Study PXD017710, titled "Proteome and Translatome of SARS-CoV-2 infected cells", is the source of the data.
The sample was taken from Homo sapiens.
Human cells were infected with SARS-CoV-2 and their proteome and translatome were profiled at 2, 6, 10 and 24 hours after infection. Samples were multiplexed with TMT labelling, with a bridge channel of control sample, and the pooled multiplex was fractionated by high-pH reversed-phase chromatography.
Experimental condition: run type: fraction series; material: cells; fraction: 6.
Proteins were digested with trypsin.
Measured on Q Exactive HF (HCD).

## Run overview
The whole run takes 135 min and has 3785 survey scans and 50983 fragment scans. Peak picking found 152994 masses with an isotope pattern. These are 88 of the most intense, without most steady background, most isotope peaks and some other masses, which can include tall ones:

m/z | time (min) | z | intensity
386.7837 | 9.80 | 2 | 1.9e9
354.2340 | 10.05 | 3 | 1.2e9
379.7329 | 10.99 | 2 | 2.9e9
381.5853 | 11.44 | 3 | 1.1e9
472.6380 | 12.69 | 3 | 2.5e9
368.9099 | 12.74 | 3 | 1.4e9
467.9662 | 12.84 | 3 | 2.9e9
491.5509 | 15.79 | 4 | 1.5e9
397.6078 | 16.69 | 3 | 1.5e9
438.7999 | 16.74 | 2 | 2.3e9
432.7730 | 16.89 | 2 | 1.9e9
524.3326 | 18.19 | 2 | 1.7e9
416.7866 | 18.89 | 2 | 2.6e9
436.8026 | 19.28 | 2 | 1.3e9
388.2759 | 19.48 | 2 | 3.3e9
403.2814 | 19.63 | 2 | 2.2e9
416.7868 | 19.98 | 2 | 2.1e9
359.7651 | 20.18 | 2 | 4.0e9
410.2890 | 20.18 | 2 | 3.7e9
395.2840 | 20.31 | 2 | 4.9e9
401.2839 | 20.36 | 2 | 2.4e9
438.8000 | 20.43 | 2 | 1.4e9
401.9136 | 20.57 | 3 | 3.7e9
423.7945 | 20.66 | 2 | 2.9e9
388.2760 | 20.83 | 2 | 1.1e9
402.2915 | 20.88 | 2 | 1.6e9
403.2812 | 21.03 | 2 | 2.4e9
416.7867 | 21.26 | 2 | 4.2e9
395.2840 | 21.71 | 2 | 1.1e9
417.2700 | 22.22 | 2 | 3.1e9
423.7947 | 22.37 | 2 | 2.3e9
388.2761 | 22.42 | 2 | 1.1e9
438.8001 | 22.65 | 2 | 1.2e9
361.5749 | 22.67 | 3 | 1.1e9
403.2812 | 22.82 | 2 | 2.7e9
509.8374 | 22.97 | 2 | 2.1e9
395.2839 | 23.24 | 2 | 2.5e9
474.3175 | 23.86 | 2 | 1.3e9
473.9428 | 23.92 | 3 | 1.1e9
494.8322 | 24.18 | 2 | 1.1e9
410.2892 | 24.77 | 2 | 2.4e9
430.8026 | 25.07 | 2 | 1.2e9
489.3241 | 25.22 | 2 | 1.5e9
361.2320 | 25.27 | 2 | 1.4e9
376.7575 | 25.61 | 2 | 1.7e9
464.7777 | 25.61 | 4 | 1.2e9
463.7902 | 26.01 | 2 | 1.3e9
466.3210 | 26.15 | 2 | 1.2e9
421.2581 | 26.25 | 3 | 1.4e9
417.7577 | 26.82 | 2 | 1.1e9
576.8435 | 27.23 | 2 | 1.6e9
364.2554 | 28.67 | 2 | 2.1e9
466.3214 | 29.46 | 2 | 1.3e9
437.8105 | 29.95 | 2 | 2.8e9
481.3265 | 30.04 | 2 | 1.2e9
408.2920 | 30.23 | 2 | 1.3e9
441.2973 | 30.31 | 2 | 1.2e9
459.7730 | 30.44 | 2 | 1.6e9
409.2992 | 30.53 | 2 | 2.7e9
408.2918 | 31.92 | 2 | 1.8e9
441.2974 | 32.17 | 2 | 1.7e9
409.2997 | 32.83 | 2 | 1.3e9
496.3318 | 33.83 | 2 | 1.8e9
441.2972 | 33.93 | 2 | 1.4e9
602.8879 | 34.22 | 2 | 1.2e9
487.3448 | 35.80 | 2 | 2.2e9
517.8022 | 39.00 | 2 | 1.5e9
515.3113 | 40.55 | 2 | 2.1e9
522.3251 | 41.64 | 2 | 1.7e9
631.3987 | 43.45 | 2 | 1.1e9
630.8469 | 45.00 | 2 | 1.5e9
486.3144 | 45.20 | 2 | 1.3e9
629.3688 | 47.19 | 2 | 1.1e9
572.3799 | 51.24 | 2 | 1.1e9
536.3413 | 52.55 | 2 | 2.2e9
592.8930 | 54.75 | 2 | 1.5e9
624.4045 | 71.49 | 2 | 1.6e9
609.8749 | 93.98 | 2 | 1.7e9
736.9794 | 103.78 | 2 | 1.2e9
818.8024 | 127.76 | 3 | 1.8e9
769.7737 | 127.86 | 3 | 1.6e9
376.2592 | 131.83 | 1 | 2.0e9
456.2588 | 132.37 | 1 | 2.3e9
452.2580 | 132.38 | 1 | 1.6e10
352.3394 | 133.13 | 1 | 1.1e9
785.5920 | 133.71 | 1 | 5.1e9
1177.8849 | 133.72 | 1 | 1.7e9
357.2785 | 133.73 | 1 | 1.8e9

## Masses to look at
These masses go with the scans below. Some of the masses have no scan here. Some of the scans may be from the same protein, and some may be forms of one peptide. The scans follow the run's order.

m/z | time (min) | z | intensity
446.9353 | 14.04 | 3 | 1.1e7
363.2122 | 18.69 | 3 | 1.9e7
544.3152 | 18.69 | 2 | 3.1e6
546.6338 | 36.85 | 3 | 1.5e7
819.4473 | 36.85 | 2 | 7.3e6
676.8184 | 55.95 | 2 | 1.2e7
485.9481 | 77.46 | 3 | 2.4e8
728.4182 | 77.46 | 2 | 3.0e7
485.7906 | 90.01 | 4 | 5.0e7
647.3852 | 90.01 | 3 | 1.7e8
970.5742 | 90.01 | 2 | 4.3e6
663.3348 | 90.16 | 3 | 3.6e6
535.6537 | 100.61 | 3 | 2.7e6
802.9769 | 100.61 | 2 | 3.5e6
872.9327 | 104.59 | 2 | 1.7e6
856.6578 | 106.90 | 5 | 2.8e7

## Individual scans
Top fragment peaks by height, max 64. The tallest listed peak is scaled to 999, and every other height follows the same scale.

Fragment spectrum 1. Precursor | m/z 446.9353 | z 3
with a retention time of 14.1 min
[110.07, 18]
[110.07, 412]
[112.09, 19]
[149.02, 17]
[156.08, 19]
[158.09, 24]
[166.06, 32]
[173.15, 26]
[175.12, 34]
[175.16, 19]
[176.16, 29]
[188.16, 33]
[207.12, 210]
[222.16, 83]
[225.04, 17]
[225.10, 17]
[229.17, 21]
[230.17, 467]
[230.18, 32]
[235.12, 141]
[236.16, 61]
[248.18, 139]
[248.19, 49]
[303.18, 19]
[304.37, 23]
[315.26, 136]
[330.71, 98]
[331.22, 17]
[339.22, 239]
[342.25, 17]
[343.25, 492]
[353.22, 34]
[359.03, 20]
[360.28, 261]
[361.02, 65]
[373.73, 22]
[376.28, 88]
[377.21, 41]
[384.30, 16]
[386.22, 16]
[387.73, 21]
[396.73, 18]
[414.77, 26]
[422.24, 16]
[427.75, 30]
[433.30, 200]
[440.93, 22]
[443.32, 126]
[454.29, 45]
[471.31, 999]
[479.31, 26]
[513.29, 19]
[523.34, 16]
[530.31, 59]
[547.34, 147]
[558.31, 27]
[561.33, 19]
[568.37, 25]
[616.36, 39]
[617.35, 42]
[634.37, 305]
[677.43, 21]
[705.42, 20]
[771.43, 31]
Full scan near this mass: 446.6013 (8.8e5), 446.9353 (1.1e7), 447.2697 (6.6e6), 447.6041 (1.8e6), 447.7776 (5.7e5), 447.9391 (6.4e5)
Suggested sequence: [TMT6plex]-LQPHSNGK[TMT6plex] (confidence 0.99)
Source protein: Mevalonate kinase (MVK, Q03426)
Fragment ions: 471.31: b2, 343.25: b1, 230.17: tag ion, 110.07: imm(H), 634.37: y4, 207.12: internal PH-CO, 433.30: y2, 547.34: y3, 235.12: internal PH, 315.26: a1, 443.32: a2, 376.28: y1, 530.31: y3-NH3, 454.29: b2-NH3, 617.35: y4-NH3, 377.21: y5-H2O^2, 616.36: y4-H2O, 353.22: b4^2, 771.43: y5, 568.37: b3, 440.93: parent-H2O^3, 677.43: a4, 387.73: b5-H2O^2, 705.42: b4, 396.73: b5^2, 225.10: internal HS, 386.22: y5^2

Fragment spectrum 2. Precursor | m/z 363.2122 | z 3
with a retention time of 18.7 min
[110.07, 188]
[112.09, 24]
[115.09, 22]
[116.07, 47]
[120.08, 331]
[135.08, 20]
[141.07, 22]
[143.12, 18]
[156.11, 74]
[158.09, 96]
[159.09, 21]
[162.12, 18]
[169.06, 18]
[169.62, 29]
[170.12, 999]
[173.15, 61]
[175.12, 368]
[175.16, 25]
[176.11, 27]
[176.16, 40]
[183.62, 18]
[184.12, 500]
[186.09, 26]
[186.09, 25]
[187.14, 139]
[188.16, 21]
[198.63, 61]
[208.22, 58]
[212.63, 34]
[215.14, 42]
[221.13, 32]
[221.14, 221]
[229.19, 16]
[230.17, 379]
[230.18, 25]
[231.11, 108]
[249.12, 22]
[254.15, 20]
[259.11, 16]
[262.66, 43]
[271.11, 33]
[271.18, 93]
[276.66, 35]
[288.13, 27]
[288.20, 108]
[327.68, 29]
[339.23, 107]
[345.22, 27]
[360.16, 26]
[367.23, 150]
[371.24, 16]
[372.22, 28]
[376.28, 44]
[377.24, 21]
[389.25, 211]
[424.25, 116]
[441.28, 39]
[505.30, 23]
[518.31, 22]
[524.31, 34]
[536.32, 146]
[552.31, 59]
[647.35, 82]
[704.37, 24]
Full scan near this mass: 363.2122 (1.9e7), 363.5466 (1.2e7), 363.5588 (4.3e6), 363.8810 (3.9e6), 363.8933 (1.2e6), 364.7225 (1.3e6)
Suggested sequence: [TMT6plex]-HGQFTLR (confidence 0.99)
Source protein: Signal recognition particle subunit SRP54 (SRP54, P61011)
Fragment ions: 184.12: b1^2, 230.17: tag ion, 175.12: y1, 120.08: imm(F), 389.25: y3, 110.07: imm(H), 367.23: b1, 536.32: y4, 187.14: internal TL-CO, 424.25: b2, 288.20: y2, 231.11: internal FT-H2O, 339.23: a1, 158.09: y1-NH3, 271.18: y2-NH3, 647.35: y5-NH3, 552.31: b3, 215.14: internal TL, 276.66: b3^2, 212.63: b2^2, 524.31: a3, 221.13: internal FT-CO, 372.22: y3-NH3, 186.09: internal GQ, 704.37: y6-NH3, 112.09: imm(R-NH3), 249.12: internal FT, 518.31: y4-H2O, 371.24: y3-H2O

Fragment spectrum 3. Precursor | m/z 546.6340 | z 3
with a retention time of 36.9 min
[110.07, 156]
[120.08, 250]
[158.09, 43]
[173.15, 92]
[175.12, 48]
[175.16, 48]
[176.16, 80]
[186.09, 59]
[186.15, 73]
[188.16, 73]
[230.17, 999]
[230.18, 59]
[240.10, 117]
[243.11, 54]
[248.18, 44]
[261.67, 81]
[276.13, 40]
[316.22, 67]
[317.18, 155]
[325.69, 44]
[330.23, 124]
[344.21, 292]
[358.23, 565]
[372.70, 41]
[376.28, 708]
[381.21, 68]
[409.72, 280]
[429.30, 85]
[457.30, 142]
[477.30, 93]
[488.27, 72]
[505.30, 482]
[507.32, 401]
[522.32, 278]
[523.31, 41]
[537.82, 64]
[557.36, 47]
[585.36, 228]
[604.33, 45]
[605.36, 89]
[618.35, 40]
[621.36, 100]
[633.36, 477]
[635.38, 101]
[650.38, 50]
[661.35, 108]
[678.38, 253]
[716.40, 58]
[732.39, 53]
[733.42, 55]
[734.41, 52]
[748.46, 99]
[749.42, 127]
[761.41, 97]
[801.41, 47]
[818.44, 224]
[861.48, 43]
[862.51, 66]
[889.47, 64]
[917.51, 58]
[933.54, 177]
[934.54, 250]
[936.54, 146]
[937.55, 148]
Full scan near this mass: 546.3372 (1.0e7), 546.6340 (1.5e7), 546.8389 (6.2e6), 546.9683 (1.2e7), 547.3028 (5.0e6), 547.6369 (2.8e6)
Suggested sequence: [TMT6plex]-QFQQGAAGNMK[TMT6plex] (confidence 0.99)
Source protein: Signal recognition particle subunit SRP54 (SRP54, P61011)
Fragment ions: 230.17: tag ion, 376.28: y1, 358.23: b1, 505.30: b2, 633.36: b3, 507.32: y2, 678.38: y4, 120.08: imm(F), 818.44: b5, 749.42: y5, 330.23: a1, 661.35: y4-NH3, 621.36: y3, 761.41: b4, 477.30: a2, 605.36: a3, 488.27: b2-NH3, 889.47: b6, 186.09: internal QG, 733.42: a4, 243.11: internal AGN, 732.39: y5-NH3, 801.41: b5-NH3, 604.33: y3-NH3, 861.48: a6, 158.09: internal QG-CO, 276.13: internal FQ

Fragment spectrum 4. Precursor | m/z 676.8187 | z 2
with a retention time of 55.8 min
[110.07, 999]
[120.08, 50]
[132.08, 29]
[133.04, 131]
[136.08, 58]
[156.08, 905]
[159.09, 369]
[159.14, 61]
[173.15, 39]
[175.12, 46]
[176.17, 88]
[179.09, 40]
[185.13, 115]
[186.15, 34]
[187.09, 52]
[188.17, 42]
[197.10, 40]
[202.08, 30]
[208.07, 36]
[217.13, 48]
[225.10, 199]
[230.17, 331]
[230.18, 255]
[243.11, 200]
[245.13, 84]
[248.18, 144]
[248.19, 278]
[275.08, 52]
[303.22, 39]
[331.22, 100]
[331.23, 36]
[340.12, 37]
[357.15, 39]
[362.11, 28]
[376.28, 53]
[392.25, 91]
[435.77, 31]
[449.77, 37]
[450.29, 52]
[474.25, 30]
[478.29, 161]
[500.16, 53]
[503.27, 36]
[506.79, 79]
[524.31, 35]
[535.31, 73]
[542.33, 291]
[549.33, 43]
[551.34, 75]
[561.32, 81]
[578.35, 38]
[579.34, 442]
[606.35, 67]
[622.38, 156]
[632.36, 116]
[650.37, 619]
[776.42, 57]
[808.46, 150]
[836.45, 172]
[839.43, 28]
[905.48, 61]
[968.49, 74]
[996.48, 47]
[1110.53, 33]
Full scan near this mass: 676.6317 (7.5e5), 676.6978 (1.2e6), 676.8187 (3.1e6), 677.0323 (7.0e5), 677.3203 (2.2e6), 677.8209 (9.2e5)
Suggested sequence: [TMT6plex]-TFTAWC[Carbamidomethyl]NSH (confidence 0.99)
Source protein: Alpha-actinin-4 (ACTN4, O43707) (or a close relative)
Fragment ions: 110.07: imm(H), 156.08: y1, 650.37: b4, 579.34: b3, 159.09: imm(W), 230.17: tag ion, 243.11: y2, 225.10: y2-H2O, 836.45: b5, 478.29: b2, 622.38: a4, 808.46: a5, 133.04: imm(C(cam)), 632.36: b4-H2O, 331.22: b1, 561.32: b3-H2O, 551.34: a3, 968.49: a6, 500.16: y4-NH3, 275.08: internal C[Carbamidomethyl]N, 450.29: a2, 120.08: imm(F), 996.48: b6, 303.22: a1, 357.15: y3, 340.12: y3-NH3, 1110.53: b7, 202.08: internal NS, 362.11: internal C[Carbamidomethyl]NS

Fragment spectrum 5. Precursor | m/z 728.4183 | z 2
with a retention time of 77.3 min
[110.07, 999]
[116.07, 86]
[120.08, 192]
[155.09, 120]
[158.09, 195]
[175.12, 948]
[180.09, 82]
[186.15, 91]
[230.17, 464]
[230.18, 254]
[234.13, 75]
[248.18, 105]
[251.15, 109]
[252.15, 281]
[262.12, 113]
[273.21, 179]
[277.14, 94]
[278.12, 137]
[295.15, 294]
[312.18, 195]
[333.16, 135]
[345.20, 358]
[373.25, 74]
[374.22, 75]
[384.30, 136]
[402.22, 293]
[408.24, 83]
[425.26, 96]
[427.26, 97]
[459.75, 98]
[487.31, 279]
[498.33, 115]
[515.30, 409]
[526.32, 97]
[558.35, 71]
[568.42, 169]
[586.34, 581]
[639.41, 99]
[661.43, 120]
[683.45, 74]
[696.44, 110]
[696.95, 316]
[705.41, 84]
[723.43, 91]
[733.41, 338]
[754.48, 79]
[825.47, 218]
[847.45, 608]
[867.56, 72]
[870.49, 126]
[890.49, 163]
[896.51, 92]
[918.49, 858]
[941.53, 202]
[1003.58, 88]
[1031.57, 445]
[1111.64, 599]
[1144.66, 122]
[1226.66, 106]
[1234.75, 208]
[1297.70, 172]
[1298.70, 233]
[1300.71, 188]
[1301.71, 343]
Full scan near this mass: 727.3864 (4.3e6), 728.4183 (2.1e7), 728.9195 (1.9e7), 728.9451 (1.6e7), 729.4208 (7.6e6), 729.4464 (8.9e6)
Suggested sequence: [TMT6plex]-DGLAFNALIHR (confidence 0.99)
Source protein: Alpha-actinin-4 (ACTN4, O43707) (or a close relative)
Fragment ions: 110.07: imm(H), 175.12: y1, 918.49: b7, 847.45: b6, 1111.64: y10, 586.34: b4, 230.17: tag ion, 1031.57: b8, 515.30: b3, 345.20: b1, 733.41: b5, 295.15: y2-NH3, 402.22: b2, 487.31: a3, 941.53: y8, 312.18: y2, 158.09: y1-NH3, 120.08: imm(F), 890.49: a7, 333.16: internal AFN, 870.49: y7, 1144.66: b9, 262.12: internal FN, 251.15: internal IH, 425.26: y3, 723.43: y6, 1003.58: a8, 705.41: a5, 408.24: y3-NH3, 374.22: a2, 558.35: a4

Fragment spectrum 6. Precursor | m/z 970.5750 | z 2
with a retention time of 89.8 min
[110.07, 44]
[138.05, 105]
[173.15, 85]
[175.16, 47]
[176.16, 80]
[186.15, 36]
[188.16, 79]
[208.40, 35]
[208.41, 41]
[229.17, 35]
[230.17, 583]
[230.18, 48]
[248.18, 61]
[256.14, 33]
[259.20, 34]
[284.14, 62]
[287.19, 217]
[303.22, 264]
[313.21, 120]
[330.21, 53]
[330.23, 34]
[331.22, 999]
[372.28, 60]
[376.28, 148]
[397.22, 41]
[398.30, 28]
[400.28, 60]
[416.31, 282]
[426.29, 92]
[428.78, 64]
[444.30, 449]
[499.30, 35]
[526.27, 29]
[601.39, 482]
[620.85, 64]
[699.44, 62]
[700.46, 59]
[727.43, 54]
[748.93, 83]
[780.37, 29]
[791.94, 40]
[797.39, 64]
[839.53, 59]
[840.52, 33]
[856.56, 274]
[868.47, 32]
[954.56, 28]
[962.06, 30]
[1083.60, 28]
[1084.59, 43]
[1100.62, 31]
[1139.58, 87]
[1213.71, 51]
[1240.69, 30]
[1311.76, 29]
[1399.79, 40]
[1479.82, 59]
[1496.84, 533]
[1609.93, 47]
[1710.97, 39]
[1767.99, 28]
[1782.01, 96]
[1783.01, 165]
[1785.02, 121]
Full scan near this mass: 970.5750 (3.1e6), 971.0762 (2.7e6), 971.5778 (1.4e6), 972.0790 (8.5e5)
Suggested sequence: [TMT6plex]-TIPWLEDRVPQK[TMT6plex] (confidence 0.99)
Source protein: Alpha-actinin-4 (ACTN4, O43707)
Fragment ions: 331.22: b1, 230.17: tag ion, 1496.84: y10, 601.39: y3, 444.30: b2, 416.31: a2, 856.56: y5, 303.22: a1, 376.28: y1, 426.29: b2-H2O, 748.93: y10^2, 620.85: b8^2, 797.39: internal PWLEDR, 284.14: internal PW, 699.44: a4, 839.53: y5-NH3, 700.46: y4, 1479.82: y10-NH3, 727.43: b4, 1213.71: y8, 1609.93: y11, 1084.59: b7, 397.22: internal IPW, 1399.79: y9, 840.52: b5, 256.14: internal PW-CO, 1100.62: y7, 962.06: parent-NH3^2, 1240.69: b8, 526.27: internal PWLE, 954.56: y6-NH3, 1083.60: y7-NH3

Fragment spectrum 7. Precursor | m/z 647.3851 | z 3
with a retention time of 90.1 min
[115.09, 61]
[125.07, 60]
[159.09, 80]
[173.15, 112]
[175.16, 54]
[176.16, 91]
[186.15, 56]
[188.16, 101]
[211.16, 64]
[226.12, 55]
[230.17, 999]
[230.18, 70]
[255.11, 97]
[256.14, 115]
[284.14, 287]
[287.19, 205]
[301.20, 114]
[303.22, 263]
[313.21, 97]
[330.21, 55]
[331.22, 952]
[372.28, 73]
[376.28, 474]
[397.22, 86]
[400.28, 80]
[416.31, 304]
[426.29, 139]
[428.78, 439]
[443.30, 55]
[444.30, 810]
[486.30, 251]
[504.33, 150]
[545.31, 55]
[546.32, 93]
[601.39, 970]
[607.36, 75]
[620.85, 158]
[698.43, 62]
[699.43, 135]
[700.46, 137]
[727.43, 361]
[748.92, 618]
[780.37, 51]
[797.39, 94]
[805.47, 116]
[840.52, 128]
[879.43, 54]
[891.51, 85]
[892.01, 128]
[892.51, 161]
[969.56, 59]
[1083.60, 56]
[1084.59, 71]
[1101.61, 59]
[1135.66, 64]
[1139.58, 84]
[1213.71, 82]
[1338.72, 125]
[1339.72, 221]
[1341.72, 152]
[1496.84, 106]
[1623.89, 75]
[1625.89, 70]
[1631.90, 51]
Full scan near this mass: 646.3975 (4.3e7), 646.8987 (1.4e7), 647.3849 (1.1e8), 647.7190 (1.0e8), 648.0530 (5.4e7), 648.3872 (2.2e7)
Same neutral mass as scan 6, at another charge and at about the same time. Recurring here: scan 6's b7, b8^2, y1, y3, y4, y8, y10 and y10^2.
Suggested sequence: [TMT6plex]-TIPWLEDRVPQK[TMT6plex] (confidence 0.99)
Source protein: Alpha-actinin-4 (ACTN4, O43707)
Fragment ions: 230.17: tag ion, 601.39: y3, 331.22: b1, 444.30: b2, 748.92: y10^2, 376.28: y1, 428.78: y5^2, 727.43: b4, 416.31: a2, 284.14: internal PW, 303.22: a1, 486.30: y6^2, 620.85: b8^2, 504.33: y2, 426.29: b2-H2O, 700.46: y4, 699.43: a4, 840.52: b5, 805.47: y11^2, 256.14: internal PW-CO, 301.20: y3^2, 1496.84: y10, 797.39: internal PWLEDR, 397.22: internal IPW, 1213.71: y8, 159.09: imm(W), 607.36: y8^2, 1084.59: b7, 969.56: b6, 1083.60: y7-NH3, 226.12: internal PQ

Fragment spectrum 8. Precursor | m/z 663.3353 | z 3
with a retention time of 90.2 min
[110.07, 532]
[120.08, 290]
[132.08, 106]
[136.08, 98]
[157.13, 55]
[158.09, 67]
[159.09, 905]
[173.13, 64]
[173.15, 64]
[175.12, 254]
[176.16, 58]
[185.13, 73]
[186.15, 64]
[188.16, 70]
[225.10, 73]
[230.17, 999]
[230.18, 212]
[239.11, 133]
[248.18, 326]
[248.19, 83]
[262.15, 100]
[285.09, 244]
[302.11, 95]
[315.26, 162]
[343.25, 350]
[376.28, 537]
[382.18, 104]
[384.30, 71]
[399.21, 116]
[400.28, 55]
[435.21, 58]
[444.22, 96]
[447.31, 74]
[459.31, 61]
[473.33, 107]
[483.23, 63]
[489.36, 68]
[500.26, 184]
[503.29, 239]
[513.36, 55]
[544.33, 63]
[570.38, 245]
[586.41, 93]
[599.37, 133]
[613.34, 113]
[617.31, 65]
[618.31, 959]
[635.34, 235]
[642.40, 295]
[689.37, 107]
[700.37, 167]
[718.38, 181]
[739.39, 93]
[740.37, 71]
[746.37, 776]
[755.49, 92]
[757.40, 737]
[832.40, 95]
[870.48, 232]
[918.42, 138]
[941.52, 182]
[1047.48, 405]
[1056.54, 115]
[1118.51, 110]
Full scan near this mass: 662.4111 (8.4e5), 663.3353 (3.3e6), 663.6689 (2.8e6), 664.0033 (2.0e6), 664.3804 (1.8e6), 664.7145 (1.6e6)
Suggested sequence: [TMT6plex]-IC[Carbamidomethyl]DQWDALGSLTHSR (confidence 0.99)
Source protein: Alpha-actinin-4 (ACTN4, O43707)
Fragment ions: 230.17: tag ion, 618.31: b3, 159.09: imm(W), 746.37: b4, 757.40: y7, 110.07: imm(H), 1047.48: b6, 343.25: b1, 175.12: y1, 503.29: b2, 870.48: y8, 500.26: y4, 941.52: y9, 718.38: a4, 700.37: y6, 315.26: a1, 239.11: internal TH, 399.21: y3, 1056.54: y10, 613.34: y5, 1118.51: b7, 382.18: y3-NH3, 262.15: y2, 302.11: internal WD, 739.39: y7-H2O, 225.10: internal HS, 185.13: internal AL, 740.37: y7-NH3, 158.09: y1-NH3, 483.23: y4-NH3, 157.13: internal AL-CO

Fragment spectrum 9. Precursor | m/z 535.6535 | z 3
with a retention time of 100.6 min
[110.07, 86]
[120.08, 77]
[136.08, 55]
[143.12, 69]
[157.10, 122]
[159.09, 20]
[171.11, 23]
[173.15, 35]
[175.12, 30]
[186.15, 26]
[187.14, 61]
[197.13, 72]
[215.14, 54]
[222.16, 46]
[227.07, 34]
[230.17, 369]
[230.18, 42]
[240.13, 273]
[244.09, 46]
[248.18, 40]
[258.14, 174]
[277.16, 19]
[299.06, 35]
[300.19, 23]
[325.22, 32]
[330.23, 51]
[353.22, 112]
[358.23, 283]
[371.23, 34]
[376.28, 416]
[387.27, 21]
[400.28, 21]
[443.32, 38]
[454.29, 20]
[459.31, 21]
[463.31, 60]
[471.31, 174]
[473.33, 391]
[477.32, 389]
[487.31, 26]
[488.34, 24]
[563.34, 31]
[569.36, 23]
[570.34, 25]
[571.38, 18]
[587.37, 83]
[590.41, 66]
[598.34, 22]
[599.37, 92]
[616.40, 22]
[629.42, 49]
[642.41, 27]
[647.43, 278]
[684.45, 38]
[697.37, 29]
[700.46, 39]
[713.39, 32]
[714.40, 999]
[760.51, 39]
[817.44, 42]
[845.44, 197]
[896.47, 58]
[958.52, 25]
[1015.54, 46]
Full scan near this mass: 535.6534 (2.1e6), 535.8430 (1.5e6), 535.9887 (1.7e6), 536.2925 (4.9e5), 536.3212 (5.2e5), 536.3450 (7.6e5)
Suggested sequence: [TMT6plex]-QIQDMLGLTK[TMT6plex] (confidence 0.99)
Source protein: Protein transport protein Sec23B (SEC23B, Q15437)
Fragment ions: 714.40: b4, 376.28: y1, 477.32: y2, 230.17: tag ion, 358.23: b1, 647.43: y4, 845.44: b5, 471.31: b2, 599.37: b3, 197.13: internal LT-H2O, 143.12: internal LG-CO, 590.41: y3, 187.14: internal LT-CO, 215.14: internal LT, 330.23: a1, 629.42: y4-H2O, 244.09: internal QD, 1015.54: b7, 817.44: a5, 760.51: y5, 443.32: a2, 697.37: b4-NH3, 958.52: b6, 171.11: internal LG, 459.31: y2-H2O, 454.29: b2-NH3, 571.38: a3

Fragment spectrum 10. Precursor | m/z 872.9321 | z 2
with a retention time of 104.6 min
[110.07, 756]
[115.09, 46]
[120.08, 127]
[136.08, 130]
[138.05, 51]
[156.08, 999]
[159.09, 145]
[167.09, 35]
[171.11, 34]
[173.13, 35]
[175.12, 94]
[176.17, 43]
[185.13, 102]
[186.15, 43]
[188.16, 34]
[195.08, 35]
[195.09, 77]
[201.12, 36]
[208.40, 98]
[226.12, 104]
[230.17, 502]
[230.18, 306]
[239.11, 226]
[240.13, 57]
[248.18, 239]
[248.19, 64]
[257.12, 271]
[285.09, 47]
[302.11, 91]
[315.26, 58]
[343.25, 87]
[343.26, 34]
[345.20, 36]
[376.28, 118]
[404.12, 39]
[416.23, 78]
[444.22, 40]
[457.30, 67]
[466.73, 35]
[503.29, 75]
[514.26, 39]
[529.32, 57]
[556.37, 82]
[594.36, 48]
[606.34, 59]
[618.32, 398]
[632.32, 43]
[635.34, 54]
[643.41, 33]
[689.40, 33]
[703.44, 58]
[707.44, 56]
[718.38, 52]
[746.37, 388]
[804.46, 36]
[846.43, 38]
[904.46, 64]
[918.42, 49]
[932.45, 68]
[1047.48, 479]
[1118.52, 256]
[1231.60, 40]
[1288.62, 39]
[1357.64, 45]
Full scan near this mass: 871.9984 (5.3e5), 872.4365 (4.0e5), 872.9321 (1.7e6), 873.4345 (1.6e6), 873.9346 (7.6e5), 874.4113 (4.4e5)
Against scan 8, the neutral mass is about 243.13 Da lighter. Recurring here: scan 8's b1, b2, b3, b4, b6 and b7. Moved by the same mass: that scan's y3 to 156.08 (y1 here), y4 to 257.12 (y2 here), y7 to 514.26 (y5 here).
Suggested sequence: [TMT6plex]-IC[Carbamidomethyl]DQWDALGSLTH (confidence 0.99)
Source protein: Alpha-actinin-4 (ACTN4, O43707)
Fragment ions: 156.08: y1, 110.07: imm(H), 230.17: tag ion, 1047.48: b6, 618.32: b3, 746.37: b4, 257.12: y2, 1118.52: b7, 239.11: y2-H2O, 159.09: imm(W), 185.13: internal AL, 302.11: internal WD, 343.25: b1, 503.29: b2, 932.45: b5, 904.46: a5, 315.26: a1, 718.38: a4, 1357.64: b10-H2O, 1231.60: b8, 1288.62: b9, 404.12: internal C[Carbamidomethyl]DQ, 514.26: y5, 201.12: internal SL, 173.13: internal SL-CO, 171.11: internal LG

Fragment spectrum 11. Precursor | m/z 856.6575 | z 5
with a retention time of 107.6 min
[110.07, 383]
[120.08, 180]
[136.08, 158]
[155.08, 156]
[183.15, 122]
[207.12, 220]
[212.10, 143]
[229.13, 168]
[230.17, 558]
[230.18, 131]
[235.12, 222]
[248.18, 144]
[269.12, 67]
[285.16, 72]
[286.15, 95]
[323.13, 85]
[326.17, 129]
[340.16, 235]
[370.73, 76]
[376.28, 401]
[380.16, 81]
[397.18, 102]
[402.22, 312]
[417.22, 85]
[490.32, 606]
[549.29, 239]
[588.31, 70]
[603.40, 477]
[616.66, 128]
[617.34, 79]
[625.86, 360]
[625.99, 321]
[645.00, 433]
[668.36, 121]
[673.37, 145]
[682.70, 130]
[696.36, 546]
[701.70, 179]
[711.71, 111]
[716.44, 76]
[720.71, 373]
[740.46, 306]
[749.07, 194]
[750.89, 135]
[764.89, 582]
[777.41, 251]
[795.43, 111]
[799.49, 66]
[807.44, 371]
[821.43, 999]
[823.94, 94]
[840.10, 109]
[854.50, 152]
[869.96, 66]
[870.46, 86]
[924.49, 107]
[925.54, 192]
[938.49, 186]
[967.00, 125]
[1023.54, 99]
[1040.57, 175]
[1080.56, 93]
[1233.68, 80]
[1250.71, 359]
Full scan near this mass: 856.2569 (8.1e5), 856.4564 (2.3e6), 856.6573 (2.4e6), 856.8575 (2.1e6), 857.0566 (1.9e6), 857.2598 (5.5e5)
Suggested sequence: unidentified

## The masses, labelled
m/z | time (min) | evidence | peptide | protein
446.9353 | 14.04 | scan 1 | [TMT6plex]-LQPHSNGK[TMT6plex] | MVK
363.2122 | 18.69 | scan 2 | [TMT6plex]-HGQFTLR | SRP54
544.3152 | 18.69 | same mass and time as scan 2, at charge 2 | [TMT6plex]-HGQFTLR | SRP54
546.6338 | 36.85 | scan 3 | [TMT6plex]-QFQQGAAGNMK[TMT6plex] | SRP54
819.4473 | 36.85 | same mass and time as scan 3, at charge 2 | [TMT6plex]-QFQQGAAGNMK[TMT6plex] | SRP54
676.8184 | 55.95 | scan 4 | [TMT6plex]-TFTAWC[Carbamidomethyl]NSH | ACTN4 (or a close relative)
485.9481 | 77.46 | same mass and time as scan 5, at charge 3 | [TMT6plex]-DGLAFNALIHR | ACTN4 (or a close relative)
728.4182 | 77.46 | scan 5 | [TMT6plex]-DGLAFNALIHR | ACTN4 (or a close relative)
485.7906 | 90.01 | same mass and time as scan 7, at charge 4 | [TMT6plex]-TIPWLEDRVPQK[TMT6plex] | ACTN4
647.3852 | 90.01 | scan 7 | [TMT6plex]-TIPWLEDRVPQK[TMT6plex] | ACTN4
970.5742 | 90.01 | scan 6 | [TMT6plex]-TIPWLEDRVPQK[TMT6plex] | ACTN4
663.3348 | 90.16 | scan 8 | [TMT6plex]-IC[Carbamidomethyl]DQWDALGSLTHSR | ACTN4
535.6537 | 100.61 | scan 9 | [TMT6plex]-QIQDMLGLTK[TMT6plex] | SEC23B
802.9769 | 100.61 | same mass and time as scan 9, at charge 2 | [TMT6plex]-QIQDMLGLTK[TMT6plex] | SEC23B
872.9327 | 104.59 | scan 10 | [TMT6plex]-IC[Carbamidomethyl]DQWDALGSLTH | ACTN4
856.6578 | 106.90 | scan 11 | unassigned | -

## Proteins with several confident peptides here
- Scans 2 and 3: 2 peptides of Signal recognition particle subunit SRP54 (SRP54, P61011). These scans cover residues 324-330 and 486-496 of its 504 residues.
- Scans 4, 5, 6, 7, 8 and 10: 5 peptides of Alpha-actinin-4 (ACTN4, O43707). These scans cover residues 55-63, 194-204, 312-323 and 498-512 of its 911 residues. 2 of the peptides could also come from a close relative.